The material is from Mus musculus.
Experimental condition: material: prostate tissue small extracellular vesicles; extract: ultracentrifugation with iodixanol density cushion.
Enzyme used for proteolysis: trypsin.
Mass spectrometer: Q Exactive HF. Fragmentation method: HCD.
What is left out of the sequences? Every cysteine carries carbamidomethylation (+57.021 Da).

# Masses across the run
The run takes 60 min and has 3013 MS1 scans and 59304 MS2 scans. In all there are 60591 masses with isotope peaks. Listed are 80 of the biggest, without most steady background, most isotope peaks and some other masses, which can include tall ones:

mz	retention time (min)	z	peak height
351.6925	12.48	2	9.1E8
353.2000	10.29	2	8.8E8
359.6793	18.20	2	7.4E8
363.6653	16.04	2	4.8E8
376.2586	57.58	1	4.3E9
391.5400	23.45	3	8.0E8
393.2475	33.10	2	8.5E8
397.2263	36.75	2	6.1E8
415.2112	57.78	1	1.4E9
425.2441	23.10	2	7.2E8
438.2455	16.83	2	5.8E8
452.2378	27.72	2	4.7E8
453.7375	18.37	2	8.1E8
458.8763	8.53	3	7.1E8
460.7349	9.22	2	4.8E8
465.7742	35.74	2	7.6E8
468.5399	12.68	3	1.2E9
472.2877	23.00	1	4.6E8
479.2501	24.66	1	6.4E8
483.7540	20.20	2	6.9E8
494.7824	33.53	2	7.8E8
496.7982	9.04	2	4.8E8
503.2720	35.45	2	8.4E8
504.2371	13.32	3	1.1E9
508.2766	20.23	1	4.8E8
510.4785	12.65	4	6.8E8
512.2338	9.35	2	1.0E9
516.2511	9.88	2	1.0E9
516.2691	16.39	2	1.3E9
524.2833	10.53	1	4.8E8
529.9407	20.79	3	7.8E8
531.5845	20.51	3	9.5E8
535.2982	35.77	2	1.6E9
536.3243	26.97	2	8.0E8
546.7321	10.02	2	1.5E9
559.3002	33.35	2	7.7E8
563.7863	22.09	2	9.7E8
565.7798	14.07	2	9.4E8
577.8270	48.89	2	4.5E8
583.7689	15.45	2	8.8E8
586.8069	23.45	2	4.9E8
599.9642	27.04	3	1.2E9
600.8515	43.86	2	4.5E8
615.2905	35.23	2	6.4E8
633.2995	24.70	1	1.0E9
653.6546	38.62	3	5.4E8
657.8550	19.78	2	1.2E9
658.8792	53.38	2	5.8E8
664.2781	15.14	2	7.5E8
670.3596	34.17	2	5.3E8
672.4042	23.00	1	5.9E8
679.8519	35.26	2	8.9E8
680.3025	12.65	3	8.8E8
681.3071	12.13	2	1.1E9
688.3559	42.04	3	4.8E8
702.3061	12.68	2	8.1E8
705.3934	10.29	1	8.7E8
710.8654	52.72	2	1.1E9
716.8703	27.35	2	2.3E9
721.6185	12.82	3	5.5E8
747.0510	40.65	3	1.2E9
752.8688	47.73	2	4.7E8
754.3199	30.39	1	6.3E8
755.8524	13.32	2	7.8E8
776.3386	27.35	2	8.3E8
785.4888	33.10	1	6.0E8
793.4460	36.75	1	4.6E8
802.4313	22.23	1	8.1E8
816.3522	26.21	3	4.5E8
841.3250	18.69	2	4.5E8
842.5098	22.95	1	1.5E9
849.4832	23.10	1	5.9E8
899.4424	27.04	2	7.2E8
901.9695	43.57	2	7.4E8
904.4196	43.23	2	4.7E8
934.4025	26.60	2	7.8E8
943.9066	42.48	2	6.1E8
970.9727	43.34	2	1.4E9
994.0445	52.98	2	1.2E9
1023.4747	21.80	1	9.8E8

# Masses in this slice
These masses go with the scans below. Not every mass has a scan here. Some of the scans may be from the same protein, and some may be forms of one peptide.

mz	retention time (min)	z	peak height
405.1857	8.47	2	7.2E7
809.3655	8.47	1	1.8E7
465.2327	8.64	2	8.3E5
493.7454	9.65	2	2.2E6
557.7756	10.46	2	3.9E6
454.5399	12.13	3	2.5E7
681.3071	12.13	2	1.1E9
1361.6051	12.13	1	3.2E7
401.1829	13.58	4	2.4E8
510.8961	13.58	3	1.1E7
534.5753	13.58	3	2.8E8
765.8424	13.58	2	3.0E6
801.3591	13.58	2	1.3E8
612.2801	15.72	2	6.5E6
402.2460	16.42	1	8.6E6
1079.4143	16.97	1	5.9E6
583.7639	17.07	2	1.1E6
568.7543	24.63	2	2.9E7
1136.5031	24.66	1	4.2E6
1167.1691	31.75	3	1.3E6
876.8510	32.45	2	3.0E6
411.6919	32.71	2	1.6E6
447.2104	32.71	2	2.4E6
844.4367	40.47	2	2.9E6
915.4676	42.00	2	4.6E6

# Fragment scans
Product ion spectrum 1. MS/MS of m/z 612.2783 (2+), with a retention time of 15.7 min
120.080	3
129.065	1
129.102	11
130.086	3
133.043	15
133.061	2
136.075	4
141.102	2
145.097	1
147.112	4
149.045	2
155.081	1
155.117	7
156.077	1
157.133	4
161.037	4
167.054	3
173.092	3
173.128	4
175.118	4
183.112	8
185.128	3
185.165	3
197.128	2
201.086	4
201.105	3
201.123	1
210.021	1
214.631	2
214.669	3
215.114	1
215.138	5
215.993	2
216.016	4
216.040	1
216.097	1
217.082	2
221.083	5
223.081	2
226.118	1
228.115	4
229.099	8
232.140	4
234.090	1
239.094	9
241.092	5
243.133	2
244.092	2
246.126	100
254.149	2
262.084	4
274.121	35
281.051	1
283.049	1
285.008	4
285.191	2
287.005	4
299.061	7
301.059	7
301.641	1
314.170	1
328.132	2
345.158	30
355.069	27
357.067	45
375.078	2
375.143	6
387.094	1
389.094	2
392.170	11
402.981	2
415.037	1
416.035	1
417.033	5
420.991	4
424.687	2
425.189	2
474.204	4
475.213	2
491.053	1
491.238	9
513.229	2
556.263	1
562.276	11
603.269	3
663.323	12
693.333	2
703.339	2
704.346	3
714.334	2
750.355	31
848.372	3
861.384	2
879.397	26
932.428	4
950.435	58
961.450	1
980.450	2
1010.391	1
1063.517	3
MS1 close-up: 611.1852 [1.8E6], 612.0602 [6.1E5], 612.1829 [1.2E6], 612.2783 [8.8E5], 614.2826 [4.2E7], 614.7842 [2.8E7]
Likeliest peptide: no reliable match

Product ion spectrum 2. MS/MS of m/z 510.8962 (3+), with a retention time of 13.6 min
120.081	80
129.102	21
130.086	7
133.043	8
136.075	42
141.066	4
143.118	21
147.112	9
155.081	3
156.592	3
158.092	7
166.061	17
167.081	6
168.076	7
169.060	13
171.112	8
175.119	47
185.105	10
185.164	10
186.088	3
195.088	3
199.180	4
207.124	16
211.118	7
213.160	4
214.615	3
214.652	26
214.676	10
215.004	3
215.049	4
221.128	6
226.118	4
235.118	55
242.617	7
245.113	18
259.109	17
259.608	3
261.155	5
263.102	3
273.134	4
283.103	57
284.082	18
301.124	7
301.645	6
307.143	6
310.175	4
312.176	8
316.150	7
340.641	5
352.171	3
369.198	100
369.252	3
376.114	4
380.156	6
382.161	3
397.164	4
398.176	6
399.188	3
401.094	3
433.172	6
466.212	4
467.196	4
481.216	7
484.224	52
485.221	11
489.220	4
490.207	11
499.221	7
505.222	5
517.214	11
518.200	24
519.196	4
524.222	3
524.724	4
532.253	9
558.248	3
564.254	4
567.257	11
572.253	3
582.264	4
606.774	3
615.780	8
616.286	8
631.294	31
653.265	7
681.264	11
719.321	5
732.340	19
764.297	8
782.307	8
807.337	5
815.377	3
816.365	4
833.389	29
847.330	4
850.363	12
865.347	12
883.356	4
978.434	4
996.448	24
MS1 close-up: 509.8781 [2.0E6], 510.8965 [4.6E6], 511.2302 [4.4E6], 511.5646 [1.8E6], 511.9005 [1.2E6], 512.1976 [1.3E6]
Likeliest peptide: QGDPHYTTFDGHR, 0.99
Protein: Mucin-2 (Fcgbpl1, E9PVG8)
Explained peaks:
- y1, 175.119
- y2, 312.176
- y2(2+), 156.592
- y3, 369.198
- y3(2+), 185.105
- y4, 484.224
- y4(2+), 242.617
- y5, 631.294
- y5(2+), 316.150
- y6, 732.340
- y7, 833.389
- y8, 996.448
- y9(2+), 567.257
- y10(2+), 615.780
- b2, 186.088
- b9(2+), 524.222
- y3-NH3, 352.171
- y4-H2O, 466.212
- y4-NH3, 467.196
- y5-H2O(2+), 307.143
- y7-H2O, 815.377
- y7-NH3, 816.365
- y8-H2O, 978.434
- y9-H2O(2+), 558.248
- y10-H2O(2+), 606.774
- b2-H2O, 168.076
- b2-NH3, 169.060
- b3-H2O, 283.103
- b3-NH3, 284.082
- b4-H2O, 380.156
- b5-H2O, 517.214
- b5-NH3, 518.200
- b5-H2O(2+), 259.109
- b6-NH3, 681.264
- b6-H2O(2+), 340.641
- b7-NH3, 782.307
- b8-NH3, 883.356
- a2, 158.092
- precursor-NH3(3+), 505.222
- internal GH, 195.088
- internal PH-CO, 207.124
- internal PH, 235.118
- internal FD, 263.102
- immonium F, 120.081
- immonium Y, 136.075
- b9(2+) M+1, 524.724
- y10(2+) M+1, 616.286

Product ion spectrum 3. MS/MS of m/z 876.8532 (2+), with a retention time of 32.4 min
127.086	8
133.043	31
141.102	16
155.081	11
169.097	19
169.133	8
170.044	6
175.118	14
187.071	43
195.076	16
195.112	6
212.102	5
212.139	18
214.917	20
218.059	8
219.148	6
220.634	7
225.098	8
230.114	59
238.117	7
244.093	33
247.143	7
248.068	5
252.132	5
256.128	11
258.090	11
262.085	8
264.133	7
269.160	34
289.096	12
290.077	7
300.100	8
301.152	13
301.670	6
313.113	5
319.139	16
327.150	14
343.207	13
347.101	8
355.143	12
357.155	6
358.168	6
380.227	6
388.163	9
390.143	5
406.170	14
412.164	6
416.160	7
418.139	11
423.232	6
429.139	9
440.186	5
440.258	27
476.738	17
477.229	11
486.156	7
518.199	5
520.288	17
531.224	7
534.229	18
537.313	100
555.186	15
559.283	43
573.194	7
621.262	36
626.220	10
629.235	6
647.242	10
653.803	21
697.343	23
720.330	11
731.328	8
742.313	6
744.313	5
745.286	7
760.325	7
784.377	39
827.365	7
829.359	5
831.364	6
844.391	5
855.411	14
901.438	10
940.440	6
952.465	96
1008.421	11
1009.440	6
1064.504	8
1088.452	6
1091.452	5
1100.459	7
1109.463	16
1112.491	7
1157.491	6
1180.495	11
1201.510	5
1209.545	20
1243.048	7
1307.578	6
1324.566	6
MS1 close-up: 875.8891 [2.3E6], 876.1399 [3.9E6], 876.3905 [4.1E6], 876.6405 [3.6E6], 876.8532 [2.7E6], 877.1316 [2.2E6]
Likeliest peptide: TQAGCEITCPDNSHY, 0.90
Protein: a variant or close relative of Mucin-2 (Fcgbpl1, E9PVG8)
Explained peaks:
- y2, 319.139
- y3, 406.170
- b2, 230.114
- b3, 301.152
- b4, 358.168
- b5, 518.199
- b6, 647.242
- b7, 760.325
- y3-H2O, 388.163
- y9-H2O, 1088.452
- b2-H2O, 212.102
- b6-H2O, 629.235
- b7-H2O, 742.313
- b10-H2O, 1100.459
- immonium C(cam), 133.043

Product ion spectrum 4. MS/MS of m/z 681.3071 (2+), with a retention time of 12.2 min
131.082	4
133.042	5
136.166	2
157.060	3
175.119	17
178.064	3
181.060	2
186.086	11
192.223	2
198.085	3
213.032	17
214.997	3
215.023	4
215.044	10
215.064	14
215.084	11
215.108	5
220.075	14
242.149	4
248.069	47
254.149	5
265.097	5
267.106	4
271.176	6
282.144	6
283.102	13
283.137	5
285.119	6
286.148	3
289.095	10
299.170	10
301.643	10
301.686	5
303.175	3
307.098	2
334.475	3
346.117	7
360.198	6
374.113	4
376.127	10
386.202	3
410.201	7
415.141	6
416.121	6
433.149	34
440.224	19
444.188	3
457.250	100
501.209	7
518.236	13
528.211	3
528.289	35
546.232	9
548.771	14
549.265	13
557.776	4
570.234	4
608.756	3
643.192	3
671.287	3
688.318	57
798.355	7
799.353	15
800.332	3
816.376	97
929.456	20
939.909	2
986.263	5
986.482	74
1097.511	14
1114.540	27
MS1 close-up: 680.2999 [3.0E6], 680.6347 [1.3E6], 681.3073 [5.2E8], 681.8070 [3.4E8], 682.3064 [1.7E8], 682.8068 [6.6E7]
Likeliest peptide: SCQGIQCAPGQR, 0.99
Protein: Mucin-2 (Fcgbpl1, E9PVG8)
Explained peaks:
- y1, 175.119
- y2, 303.175
- y3, 360.198
- y4, 457.250
- y5, 528.289
- y6, 688.318
- y7, 816.376
- y8, 929.456
- y9, 986.482
- y10, 1114.540
- y10(2+), 557.776
- b2, 248.069
- b3, 376.127
- b4, 433.149
- b5, 546.232
- y2-NH3, 286.148
- y4-NH3, 440.224
- y6-NH3, 671.287
- y7-NH3, 799.353
- y10-NH3, 1097.511
- y10-NH3(2+), 549.265
- b4-H2O, 415.141
- b4-NH3, 416.121
- a2, 220.075
- a5, 518.236
- internal QG, 186.086
- internal IQ, 242.149
- internal PGQ, 283.137
- internal CQ, 289.095
- internal QGI, 299.170
- internal CQG, 346.117
- immonium C(cam), 133.042

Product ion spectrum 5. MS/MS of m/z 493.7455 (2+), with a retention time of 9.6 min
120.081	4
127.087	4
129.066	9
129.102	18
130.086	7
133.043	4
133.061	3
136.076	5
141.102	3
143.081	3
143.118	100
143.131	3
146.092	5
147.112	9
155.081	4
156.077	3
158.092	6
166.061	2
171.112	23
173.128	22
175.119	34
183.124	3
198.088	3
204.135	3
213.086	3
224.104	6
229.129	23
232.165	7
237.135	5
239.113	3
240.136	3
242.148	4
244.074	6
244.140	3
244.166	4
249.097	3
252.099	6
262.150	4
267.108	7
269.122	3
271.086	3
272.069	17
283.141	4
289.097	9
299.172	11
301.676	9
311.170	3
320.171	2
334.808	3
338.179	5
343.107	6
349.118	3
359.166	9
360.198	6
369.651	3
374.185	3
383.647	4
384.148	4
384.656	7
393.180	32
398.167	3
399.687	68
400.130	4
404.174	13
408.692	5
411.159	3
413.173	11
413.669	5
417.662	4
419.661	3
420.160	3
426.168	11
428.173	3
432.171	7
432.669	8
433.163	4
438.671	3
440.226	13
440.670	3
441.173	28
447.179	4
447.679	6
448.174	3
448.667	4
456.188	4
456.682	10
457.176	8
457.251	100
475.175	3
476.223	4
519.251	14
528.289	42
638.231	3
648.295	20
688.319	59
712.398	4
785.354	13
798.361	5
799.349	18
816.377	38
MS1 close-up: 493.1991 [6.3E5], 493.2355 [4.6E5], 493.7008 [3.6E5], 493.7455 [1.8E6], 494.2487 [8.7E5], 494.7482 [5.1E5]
Relative to scan 4, the neutral mass is about 375.12 Da lighter. The peaks in common include that scan's y1, y3, y4, y5, y6 and y7. Shifted by that mass: scan 4's b5 to 171.112 (b2 here).
Likeliest peptide: GIQCAPGQR, 0.99
Protein: Mucin-2 (Fcgbpl1, E9PVG8)
Explained peaks:
- y1, 175.119
- y3, 360.198
- y4, 457.251
- y4(2+), 229.129
- y5, 528.289
- y6, 688.319
- y7, 816.377
- y7(2+), 408.692
- b2, 171.112
- b3, 299.172
- y1-NH3, 158.092
- y4-NH3, 440.226
- y7-NH3, 799.349
- a2, 143.118
- internal PG-CO, 127.087
- internal PG, 155.081
- internal IQ, 242.148
- internal PGQ, 283.141
- internal QC, 289.097
- immonium C(cam), 133.043

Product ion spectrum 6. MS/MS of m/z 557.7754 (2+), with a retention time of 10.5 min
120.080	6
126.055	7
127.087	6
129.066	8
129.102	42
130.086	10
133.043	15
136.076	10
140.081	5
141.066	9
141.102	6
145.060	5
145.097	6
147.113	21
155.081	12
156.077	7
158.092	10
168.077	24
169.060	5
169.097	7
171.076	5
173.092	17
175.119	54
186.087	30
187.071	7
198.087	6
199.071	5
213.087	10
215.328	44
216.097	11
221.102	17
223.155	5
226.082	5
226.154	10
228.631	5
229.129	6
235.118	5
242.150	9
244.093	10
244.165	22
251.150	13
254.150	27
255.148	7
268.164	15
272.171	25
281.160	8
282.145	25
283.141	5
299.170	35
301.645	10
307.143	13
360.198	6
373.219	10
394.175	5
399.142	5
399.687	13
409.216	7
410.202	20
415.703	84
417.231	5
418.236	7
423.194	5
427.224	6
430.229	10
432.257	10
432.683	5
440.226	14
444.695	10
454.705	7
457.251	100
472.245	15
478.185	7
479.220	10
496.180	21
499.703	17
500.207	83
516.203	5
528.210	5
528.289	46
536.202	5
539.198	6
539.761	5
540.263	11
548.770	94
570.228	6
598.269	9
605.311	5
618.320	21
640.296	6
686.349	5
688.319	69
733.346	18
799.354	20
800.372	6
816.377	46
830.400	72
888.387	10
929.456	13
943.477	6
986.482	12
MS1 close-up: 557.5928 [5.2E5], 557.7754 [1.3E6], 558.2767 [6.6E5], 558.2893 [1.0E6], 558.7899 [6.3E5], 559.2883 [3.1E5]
Relative to scan 5, this peptide measures about 128.06 Da heavier. Shared peaks include scan 5's y1, y3, y4, y5, y6 and y7. Shifted by that mass: that scan's b2 to 299.170 (b3 here).
Likeliest peptide: QGIQCAPGQR, 0.99
Protein: Mucin-2 (Fcgbpl1, E9PVG8)
Explained peaks:
- y1, 175.119
- y3, 360.198
- y4, 457.251
- y5, 528.289
- y6, 688.319
- y7, 816.377
- y8, 929.456
- y9, 986.482
- b2, 186.087
- b3, 299.170
- y4-NH3, 440.226
- y7-NH3, 799.354
- b2-H2O, 168.077
- b2-NH3, 169.060
- b3-H2O, 281.160
- b3-NH3, 282.145
- b4-H2O, 409.216
- b4-NH3, 410.202
- b5-NH3, 570.228
- a2, 158.092
- precursor-H2O(2+), 548.770
- internal PGQ, 283.141
- immonium C(cam), 133.043

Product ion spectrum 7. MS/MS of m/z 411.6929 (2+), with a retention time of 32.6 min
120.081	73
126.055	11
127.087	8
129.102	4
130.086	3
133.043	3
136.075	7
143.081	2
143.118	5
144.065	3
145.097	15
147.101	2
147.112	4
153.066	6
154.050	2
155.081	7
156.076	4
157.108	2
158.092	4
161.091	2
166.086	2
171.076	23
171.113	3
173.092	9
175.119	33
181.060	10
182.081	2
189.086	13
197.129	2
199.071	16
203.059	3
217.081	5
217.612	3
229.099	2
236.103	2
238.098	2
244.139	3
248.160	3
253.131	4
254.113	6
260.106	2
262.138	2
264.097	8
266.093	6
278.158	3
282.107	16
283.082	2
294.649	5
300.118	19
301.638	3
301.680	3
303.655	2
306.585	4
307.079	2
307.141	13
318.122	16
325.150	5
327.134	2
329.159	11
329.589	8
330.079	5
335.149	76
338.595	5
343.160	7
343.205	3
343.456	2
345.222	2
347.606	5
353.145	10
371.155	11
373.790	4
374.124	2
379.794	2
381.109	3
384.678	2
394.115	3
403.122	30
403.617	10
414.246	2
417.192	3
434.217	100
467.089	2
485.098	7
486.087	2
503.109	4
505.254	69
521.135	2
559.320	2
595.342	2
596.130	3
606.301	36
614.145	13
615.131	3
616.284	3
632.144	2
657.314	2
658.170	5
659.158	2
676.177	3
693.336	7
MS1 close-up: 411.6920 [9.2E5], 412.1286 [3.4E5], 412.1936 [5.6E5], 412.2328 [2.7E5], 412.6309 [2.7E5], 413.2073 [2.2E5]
Likeliest peptide: ESTAVCR, 0.99
Protein: Mucin-2 (Fcgbpl1, E9PVG8)
Explained peaks:
- y1, 175.119
- y2, 335.149
- y3, 434.217
- y4, 505.254
- y4(2+), 253.131
- y5, 606.301
- y5(2+), 303.655
- y6, 693.336
- b2, 217.081
- y1-H2O, 157.108
- y1-NH3, 158.092
- y2-NH3, 318.122
- y3-NH3, 417.192
- y5-H2O(2+), 294.649
- b2-H2O, 199.071
- b3-H2O, 300.118
- b4-H2O, 371.155
- a2, 189.086
- internal AV-CO, 143.118
- internal TA-CO, 145.097
- internal TA-H2O, 155.081
- internal AV, 171.113
- internal TA, 173.092
- internal VC, 260.106
- immonium C(cam), 133.043

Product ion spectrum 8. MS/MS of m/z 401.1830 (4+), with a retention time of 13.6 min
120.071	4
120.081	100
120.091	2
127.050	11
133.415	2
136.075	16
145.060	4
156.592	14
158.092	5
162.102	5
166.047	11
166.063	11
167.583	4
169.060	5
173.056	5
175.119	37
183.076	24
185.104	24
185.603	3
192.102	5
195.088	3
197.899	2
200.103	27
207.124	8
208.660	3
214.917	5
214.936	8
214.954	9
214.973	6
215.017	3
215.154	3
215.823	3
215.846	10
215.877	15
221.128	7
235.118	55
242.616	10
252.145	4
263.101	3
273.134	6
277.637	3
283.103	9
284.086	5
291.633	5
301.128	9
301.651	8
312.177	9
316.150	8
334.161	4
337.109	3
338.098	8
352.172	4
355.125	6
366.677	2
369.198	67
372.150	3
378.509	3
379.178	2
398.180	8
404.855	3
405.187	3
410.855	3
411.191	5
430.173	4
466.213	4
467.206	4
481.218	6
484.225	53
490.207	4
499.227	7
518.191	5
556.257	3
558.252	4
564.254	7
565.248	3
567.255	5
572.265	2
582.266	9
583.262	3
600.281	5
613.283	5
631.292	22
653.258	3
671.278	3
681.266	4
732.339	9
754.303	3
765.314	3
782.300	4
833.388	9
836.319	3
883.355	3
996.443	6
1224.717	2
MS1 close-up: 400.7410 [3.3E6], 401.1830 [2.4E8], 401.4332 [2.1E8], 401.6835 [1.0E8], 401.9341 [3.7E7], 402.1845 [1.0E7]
Against scan 2, the neutral mass is about 71.04 Da heavier. The two peak together, so the shorter may have broken off the longer in the ion source. Shared peaks include that scan's y4, y4(2+), y5, y5(2+), y6, y7, y8 and y9(2+).
Likeliest peptide: AQGDPHYTTFDGHR, 0.99
Protein: Mucin-2 (Fcgbpl1, E9PVG8)
Explained peaks:
- y1, 175.119
- y2, 312.177
- y2(2+), 156.592
- y3, 369.198
- y3(2+), 185.104
- y4, 484.225
- y4(2+), 242.616
- y5, 631.292
- y5(2+), 316.150
- y6, 732.339
- y6(2+), 366.677
- y7, 833.388
- y8, 996.443
- y9(2+), 567.255
- y9(3+), 378.509
- y10(3+), 410.855
- b2, 200.103
- b4, 372.150
- y1-NH3, 158.092
- y3-NH3, 352.172
- y4-H2O, 466.213
- y5-H2O, 613.283
- y9-H2O(2+), 558.252
- b2-NH3, 183.076
- b4-NH3, 355.125
- internal GD-CO, 145.060
- internal GD, 173.056
- internal GH, 195.088
- internal PH-CO, 207.124
- internal PH, 235.118
- internal FD, 263.101
- internal HY-CO, 273.134
- internal HY, 301.128
- internal PHY, 398.180
- internal PHYT, 499.227
- immonium F, 120.081
- immonium Y, 136.075
- y3(2+) M+1, 185.603
- y10(3+) M+1, 411.191

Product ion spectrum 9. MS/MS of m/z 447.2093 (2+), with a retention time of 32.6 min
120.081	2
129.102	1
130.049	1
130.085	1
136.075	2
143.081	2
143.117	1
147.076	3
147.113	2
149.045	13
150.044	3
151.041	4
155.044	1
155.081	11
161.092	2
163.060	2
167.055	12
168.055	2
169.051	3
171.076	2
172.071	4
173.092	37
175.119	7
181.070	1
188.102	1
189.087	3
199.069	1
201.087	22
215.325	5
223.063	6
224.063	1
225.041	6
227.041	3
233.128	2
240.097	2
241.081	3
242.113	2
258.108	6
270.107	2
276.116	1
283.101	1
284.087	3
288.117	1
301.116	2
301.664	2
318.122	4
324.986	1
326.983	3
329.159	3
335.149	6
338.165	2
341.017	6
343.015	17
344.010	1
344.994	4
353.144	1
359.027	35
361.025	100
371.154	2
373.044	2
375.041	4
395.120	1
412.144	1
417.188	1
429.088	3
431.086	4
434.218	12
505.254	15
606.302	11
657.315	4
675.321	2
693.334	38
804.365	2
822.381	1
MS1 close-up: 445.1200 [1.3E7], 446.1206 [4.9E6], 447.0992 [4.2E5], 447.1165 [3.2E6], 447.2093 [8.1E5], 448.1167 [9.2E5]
Against scan 7, this peptide measures about 71.03 Da heavier. The two peak together, so the shorter may have broken off the longer in the ion source. Shared peaks include that scan's y1, y2, y3, y4, y5 and y6. Moved by the same mass: scan 7's b2 to 288.117 (b3 here).
Likeliest peptide: AESTAVCR, 0.99
Protein: Mucin-2 (Fcgbpl1, E9PVG8)
Explained peaks:
- y1, 175.119
- y2, 335.149
- y3, 434.218
- y4, 505.254
- y5, 606.302
- y6, 693.334
- y7, 822.381
- b2, 201.087
- b3, 288.117
- y2-NH3, 318.122
- y3-NH3, 417.188
- y6-H2O, 675.321
- y6-H2O(2+), 338.165
- y7-H2O, 804.365
- b3-H2O, 270.107
- b4-H2O, 371.154
- a2, 173.092

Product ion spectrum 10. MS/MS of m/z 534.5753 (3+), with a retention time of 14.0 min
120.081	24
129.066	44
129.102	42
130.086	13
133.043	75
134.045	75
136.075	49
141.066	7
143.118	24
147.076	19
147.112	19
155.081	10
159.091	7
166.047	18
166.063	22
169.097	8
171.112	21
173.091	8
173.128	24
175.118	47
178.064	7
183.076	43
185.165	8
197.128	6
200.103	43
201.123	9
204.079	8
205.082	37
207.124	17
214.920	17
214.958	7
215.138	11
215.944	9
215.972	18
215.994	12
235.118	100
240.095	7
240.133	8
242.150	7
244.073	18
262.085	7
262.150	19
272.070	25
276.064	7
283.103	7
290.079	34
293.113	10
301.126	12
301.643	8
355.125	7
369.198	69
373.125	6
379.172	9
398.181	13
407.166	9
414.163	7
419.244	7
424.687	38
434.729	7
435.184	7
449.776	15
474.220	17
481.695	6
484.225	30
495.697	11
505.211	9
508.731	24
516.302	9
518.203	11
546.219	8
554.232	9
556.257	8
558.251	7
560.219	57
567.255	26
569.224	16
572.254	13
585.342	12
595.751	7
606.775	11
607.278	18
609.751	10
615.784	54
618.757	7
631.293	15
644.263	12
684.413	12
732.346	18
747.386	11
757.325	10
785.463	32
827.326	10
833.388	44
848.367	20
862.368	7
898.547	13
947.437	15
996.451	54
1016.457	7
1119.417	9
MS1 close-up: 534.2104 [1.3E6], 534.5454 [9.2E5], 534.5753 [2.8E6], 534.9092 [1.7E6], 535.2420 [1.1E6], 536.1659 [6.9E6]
The same neutral mass as scan 8, at another charge and at about the same time. The peaks in common include scan 8's y1, y3, y4, y5, y6, y7, y8 and y9(2+).
Likeliest peptide: AQGDPHYTTFDGHR, 0.99
Protein: Mucin-2 (Fcgbpl1, E9PVG8)
Explained peaks:
- y1, 175.118
- y3, 369.198
- y4, 484.225
- y5, 631.293
- y6, 732.346
- y7, 833.388
- y8, 996.451
- y9(2+), 567.255
- y10(2+), 615.784
- b2, 200.103
- y9-H2O(2+), 558.251
- y10-H2O(2+), 606.775
- y13-NH3(2+), 757.325
- b2-NH3, 183.076
- b3-NH3, 240.095
- b4-NH3, 355.125
- internal PHY, 398.181
- internal GDPH, 407.166
- immonium F, 120.081
- immonium Y, 136.075

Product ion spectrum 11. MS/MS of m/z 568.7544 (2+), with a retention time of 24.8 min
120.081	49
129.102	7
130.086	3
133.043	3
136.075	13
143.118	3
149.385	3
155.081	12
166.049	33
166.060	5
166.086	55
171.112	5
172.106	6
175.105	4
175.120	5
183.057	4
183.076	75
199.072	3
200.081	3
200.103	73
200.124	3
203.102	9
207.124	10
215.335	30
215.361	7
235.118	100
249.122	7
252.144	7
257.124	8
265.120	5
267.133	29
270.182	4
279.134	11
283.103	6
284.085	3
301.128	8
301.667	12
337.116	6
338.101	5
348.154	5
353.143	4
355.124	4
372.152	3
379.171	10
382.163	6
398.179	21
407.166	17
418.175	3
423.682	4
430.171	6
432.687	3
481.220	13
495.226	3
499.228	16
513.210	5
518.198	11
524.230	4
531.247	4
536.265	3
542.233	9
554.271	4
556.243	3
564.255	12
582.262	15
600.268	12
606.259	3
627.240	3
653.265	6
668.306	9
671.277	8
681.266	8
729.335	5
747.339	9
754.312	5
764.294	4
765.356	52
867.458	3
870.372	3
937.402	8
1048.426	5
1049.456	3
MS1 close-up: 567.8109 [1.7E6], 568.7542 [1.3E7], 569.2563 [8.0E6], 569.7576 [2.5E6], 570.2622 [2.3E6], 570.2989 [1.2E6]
Relative to scan 8, this peptide measures about 465.21 Da lighter. Recurring here: that scan's b2 and b4. Shifted by that mass: that scan's y5 to 166.086 (y1 here), y6 to 267.133 (y2 here), y8 to 531.247 (y4 here).
Likeliest peptide: AQGDPHYTTF, 0.99
Protein: Mucin-2 (Fcgbpl1, E9PVG8)
Explained peaks:
- y1, 166.086
- y2, 267.133
- y4, 531.247
- y5, 668.306
- y6, 765.356
- y8, 937.402
- b2, 200.103
- b3, 257.124
- b4, 372.152
- b6, 606.259
- b8, 870.372
- y2-H2O, 249.122
- y6-H2O, 747.339
- y9-NH3, 1048.426
- y9-H2O(2+), 524.230
- b2-NH3, 183.076
- b4-NH3, 355.124
- a2, 172.106
- internal TT-CO, 175.105
- internal TT, 203.102
- internal PH-CO, 207.124
- internal PH, 235.118
- internal YT, 265.120
- internal HY, 301.128
- internal PHY, 398.179
- internal GDPH, 407.166
- internal PHYT, 499.228
- internal DPHY, 513.210
- immonium F, 120.081
- immonium Y, 136.075

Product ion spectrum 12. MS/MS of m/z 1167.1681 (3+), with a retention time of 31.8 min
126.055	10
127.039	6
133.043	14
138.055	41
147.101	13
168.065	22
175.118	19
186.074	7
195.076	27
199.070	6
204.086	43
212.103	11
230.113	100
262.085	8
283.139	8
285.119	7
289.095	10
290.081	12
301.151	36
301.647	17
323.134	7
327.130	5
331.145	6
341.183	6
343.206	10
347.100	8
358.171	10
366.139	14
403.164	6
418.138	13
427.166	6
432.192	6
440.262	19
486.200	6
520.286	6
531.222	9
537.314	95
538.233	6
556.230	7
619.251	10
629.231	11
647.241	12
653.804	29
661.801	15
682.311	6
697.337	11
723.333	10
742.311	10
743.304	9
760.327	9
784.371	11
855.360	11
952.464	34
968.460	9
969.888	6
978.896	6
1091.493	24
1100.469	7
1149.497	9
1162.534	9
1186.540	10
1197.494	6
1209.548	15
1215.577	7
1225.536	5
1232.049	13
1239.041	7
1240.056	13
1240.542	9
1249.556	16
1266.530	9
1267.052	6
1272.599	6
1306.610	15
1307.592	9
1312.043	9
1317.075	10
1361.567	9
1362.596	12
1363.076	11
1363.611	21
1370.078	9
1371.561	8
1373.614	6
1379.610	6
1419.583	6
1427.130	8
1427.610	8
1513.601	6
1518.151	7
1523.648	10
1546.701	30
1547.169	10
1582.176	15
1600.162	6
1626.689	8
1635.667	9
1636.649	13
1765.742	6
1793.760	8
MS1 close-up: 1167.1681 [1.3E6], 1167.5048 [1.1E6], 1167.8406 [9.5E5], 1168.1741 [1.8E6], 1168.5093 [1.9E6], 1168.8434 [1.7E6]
Relative to scan 3, this peptide measures about 1746.79 Da heavier. The peaks in common include that scan's b2, b3, b4, b6 and b7.
Likeliest peptide: TQAGCEITCPDNSHYELCGPPCPASCPPPAR, 0.90
Protein: a variant or close relative of Mucin-2 (Fcgbpl1, E9PVG8)
Explained peaks:
- y1, 175.118
- y3, 343.206
- y4, 440.262
- y5, 537.314
- y6, 697.337
- y7, 784.371
- y9, 952.464
- y11, 1209.548
- y12, 1306.610
- y12(2+), 653.804
- y13, 1363.611
- y13(2+), 682.311
- y14, 1523.648
- y25(2+), 1427.130
- y28(2+), 1600.162
- y29(2+), 1635.667
- b2, 230.113
- b3, 301.151
- b4, 358.171
- b6, 647.241
- b7, 760.327
- y5-NH3, 520.286
- y24-H2O(2+), 1361.567
- y29-H2O(2+), 1626.689
- b2-H2O, 212.103
- b3-H2O, 283.139
- b6-H2O, 629.231
- b7-H2O, 742.311
- b7-NH3, 743.304
- b10-H2O, 1100.469
- a6, 619.251
- internal TC, 262.085
- internal AGC, 289.095
- internal CE, 290.081
- internal PDN, 327.130
- internal LCG, 331.145
- internal GCE, 347.100
- internal CEI, 403.164
- internal AGCE, 418.138
- immonium C(cam), 133.043

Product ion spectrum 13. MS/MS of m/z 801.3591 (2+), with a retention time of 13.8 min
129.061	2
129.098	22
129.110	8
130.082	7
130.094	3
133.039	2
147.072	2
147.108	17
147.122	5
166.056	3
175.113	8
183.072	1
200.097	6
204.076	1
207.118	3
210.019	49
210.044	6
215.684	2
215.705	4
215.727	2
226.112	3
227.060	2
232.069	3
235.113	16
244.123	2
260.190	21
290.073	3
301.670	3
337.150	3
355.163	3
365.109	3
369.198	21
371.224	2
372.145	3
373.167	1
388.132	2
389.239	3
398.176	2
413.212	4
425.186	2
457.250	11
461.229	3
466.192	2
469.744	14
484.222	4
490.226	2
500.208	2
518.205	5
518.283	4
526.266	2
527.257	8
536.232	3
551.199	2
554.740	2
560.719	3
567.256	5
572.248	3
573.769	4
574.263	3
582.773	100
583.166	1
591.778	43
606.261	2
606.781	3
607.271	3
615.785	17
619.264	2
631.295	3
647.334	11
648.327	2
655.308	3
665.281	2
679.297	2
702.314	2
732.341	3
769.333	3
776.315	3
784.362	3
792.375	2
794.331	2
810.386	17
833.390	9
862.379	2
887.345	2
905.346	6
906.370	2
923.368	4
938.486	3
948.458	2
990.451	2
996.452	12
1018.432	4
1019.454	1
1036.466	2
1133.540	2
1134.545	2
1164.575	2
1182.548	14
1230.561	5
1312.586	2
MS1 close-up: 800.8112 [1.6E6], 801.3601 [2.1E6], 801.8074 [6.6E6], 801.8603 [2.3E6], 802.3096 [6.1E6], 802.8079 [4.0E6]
Same neutral mass as scan 10, at another charge and at about the same time. The peaks in common include that scan's y3, y4, y5, y6, y7, y8, y9(2+) and y10(2+).
Likeliest peptide: AQGDPHYTTFDGHR, 0.90
Protein: Mucin-2 (Fcgbpl1, E9PVG8)
Explained peaks:
- y3, 369.198
- y4, 484.222
- y5, 631.295
- y6, 732.341
- y7, 833.390
- y8, 996.452
- y9(2+), 567.256
- y10, 1230.561
- y10(2+), 615.785
- b4, 372.145
- b6, 606.261
- b7, 769.333
- y10-H2O(2+), 606.781
- y10-NH3(2+), 607.271

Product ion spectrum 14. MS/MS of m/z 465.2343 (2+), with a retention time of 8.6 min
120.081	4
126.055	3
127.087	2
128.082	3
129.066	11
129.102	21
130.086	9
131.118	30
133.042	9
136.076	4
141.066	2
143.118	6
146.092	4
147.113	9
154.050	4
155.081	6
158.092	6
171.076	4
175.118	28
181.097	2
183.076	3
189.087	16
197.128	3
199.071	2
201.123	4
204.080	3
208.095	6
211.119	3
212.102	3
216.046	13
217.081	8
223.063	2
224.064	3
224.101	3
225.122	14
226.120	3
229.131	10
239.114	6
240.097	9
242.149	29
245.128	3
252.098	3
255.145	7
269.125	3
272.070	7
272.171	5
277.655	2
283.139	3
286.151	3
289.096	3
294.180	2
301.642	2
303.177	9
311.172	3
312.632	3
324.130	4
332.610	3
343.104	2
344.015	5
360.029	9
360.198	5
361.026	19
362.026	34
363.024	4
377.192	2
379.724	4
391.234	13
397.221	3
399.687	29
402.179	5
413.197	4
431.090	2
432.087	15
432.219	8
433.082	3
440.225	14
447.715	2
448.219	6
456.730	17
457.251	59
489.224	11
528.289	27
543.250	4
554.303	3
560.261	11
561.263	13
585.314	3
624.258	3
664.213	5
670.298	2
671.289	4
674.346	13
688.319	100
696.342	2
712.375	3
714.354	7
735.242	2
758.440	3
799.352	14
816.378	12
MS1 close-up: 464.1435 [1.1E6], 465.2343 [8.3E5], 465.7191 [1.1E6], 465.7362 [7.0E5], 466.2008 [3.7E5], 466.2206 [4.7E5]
Compared with scan 5, the neutral mass is about 57.02 Da lighter. The peaks in common include that scan's y1, y3, y4, y4(2+), y5, y6 and y7. Moved by the same mass: scan 5's b3 to 242.149 (b2 here).
Likeliest peptide: IQCAPGQR, 0.99
Protein: Mucin-2 (Fcgbpl1, E9PVG8)
Explained peaks:
- y1, 175.118
- y2, 303.177
- y3, 360.198
- y4, 457.251
- y4(2+), 229.131
- y5, 528.289
- y6, 688.319
- y7, 816.378
- b2, 242.149
- b3, 402.179
- y1-NH3, 158.092
- y2-NH3, 286.151
- y4-NH3, 440.225
- y6-NH3, 671.289
- y7-NH3, 799.352
- b2-NH3, 225.122
- internal PG-CO, 127.087
- internal PG, 155.081
- internal APG, 226.120
- internal PGQ, 283.139
- internal QC, 289.096
- immonium C(cam), 133.042

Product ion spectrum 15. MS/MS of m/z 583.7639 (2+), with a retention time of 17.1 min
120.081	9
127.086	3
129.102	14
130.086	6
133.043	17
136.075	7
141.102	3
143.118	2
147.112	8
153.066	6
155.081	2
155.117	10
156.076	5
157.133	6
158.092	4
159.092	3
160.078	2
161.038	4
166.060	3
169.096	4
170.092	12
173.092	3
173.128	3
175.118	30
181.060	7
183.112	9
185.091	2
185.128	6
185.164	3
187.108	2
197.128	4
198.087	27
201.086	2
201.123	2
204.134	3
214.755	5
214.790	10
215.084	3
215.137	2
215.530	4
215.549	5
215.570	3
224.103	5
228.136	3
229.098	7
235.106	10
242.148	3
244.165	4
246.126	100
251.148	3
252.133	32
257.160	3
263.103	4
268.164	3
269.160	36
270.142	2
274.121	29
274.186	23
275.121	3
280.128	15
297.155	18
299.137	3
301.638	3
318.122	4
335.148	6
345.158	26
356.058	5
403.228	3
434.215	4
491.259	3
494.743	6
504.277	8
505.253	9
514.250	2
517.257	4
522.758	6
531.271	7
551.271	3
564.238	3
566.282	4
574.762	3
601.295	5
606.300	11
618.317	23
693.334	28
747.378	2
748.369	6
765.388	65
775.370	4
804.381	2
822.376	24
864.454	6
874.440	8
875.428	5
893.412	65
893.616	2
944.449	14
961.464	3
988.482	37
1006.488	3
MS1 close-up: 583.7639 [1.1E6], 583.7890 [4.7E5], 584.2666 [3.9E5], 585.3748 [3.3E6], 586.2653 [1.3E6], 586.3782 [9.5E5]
Relative to scan 9, this peptide measures about 273.11 Da heavier. The peaks in common include that scan's y1, y2, y3, y4, y5, y6 and y7.
Likeliest peptide: CLAESTAVCR, 0.90
Protein: Mucin-2 (Fcgbpl1, E9PVG8)
Explained peaks:
- y1, 175.118
- y2, 335.148
- y3, 434.215
- y4, 505.253
- y5, 606.300
- y6, 693.334
- y7, 822.376
- y8, 893.412
- y9, 1006.488
- b2, 274.121
- b3, 345.158
- y1-NH3, 158.092
- y2-NH3, 318.122
- y9-H2O, 988.482
- y9-H2O(2+), 494.743
- a1, 133.043
- a2, 246.126
- precursor-H2O(2+), 574.762
- internal TA-H2O, 155.081
- internal LA-CO, 157.133
- internal TA, 173.092
- internal LA, 185.128
- internal AE, 201.086

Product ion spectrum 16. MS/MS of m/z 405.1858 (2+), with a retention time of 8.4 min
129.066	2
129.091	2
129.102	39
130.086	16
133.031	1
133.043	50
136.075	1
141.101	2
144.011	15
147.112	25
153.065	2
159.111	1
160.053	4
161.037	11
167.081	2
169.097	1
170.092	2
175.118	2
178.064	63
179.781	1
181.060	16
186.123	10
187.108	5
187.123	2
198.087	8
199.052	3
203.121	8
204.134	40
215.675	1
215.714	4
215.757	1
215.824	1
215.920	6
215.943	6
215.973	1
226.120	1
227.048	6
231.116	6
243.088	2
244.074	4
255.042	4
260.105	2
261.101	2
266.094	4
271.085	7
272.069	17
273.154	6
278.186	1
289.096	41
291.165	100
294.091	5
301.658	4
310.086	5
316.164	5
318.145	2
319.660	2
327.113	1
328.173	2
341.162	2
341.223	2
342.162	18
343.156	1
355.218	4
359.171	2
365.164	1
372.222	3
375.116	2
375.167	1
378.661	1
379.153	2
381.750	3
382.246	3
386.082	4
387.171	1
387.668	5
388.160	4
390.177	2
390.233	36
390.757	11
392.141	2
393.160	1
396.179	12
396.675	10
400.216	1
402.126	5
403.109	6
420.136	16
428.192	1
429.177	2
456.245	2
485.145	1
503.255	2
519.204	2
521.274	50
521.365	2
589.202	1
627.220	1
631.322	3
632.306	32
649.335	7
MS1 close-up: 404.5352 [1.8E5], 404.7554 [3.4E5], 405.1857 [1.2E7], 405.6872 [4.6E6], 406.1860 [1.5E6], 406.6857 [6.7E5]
Likeliest peptide: CQMVSGK, 0.99
Protein: Mucin-2 (Fcgbpl1, E9PVG8)
Explained peaks:
- y1, 147.112
- y2, 204.134
- y3, 291.165
- y4, 390.233
- y5, 521.274
- y6, 649.335
- b2, 289.096
- b3, 420.136
- b4, 519.204
- y1-H2O, 129.102
- y1-NH3, 130.086
- y2-H2O, 186.123
- y2-NH3, 187.108
- y3-H2O, 273.154
- y4-H2O, 372.222
- y6-H2O, 631.322
- y6-NH3, 632.306
- y6-H2O(2+), 316.164
- b2-H2O, 271.085
- b2-NH3, 272.069
- b3-H2O, 402.126
- b3-NH3, 403.109
- a1, 133.043
- a2, 261.101
- a3, 392.141
- precursor-H2O(2+), 396.179
- precursor-NH3(2+), 396.675
- internal MV-CO, 203.121
- internal MV, 231.116
- internal QM, 260.105
- internal MVS, 318.145
- internal MVSG, 375.167

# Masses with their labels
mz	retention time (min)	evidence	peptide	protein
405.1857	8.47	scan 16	CQMVSGK	Fcgbpl1
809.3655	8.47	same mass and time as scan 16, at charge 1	CQMVSGK	Fcgbpl1
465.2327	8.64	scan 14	IQCAPGQR	Fcgbpl1
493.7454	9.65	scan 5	GIQCAPGQR	Fcgbpl1
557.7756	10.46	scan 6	QGIQCAPGQR	Fcgbpl1
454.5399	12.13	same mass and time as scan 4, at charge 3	SCQGIQCAPGQR	Fcgbpl1
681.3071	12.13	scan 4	SCQGIQCAPGQR	Fcgbpl1
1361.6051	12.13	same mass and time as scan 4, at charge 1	SCQGIQCAPGQR	Fcgbpl1
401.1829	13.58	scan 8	AQGDPHYTTFDGHR	Fcgbpl1
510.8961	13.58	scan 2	QGDPHYTTFDGHR	Fcgbpl1
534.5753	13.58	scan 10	AQGDPHYTTFDGHR	Fcgbpl1
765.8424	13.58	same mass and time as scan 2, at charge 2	QGDPHYTTFDGHR	Fcgbpl1
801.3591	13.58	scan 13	AQGDPHYTTFDGHR	Fcgbpl1
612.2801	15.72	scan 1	no label	-
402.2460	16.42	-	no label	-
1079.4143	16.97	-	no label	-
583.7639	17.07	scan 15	CLAESTAVCR	Fcgbpl1
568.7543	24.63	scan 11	AQGDPHYTTF	Fcgbpl1
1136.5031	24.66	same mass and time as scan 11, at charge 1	AQGDPHYTTF	Fcgbpl1
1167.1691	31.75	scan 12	TQAGCEITCPDNSHYELCGPPCPASCPPPAR	a variant or close relative of Fcgbpl1
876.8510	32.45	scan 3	TQAGCEITCPDNSHY	a variant or close relative of Fcgbpl1
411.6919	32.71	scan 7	ESTAVCR	Fcgbpl1
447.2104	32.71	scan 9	AESTAVCR	Fcgbpl1
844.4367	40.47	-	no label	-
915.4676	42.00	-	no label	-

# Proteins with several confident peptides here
- Scans 2, 3, 4, 5, 6, 7, 8, 9, 10, 11, 12, 13, 14, 15 and 16: 13 peptides of Mucin-2 (Fcgbpl1, E9PVG8) or of its close relatives.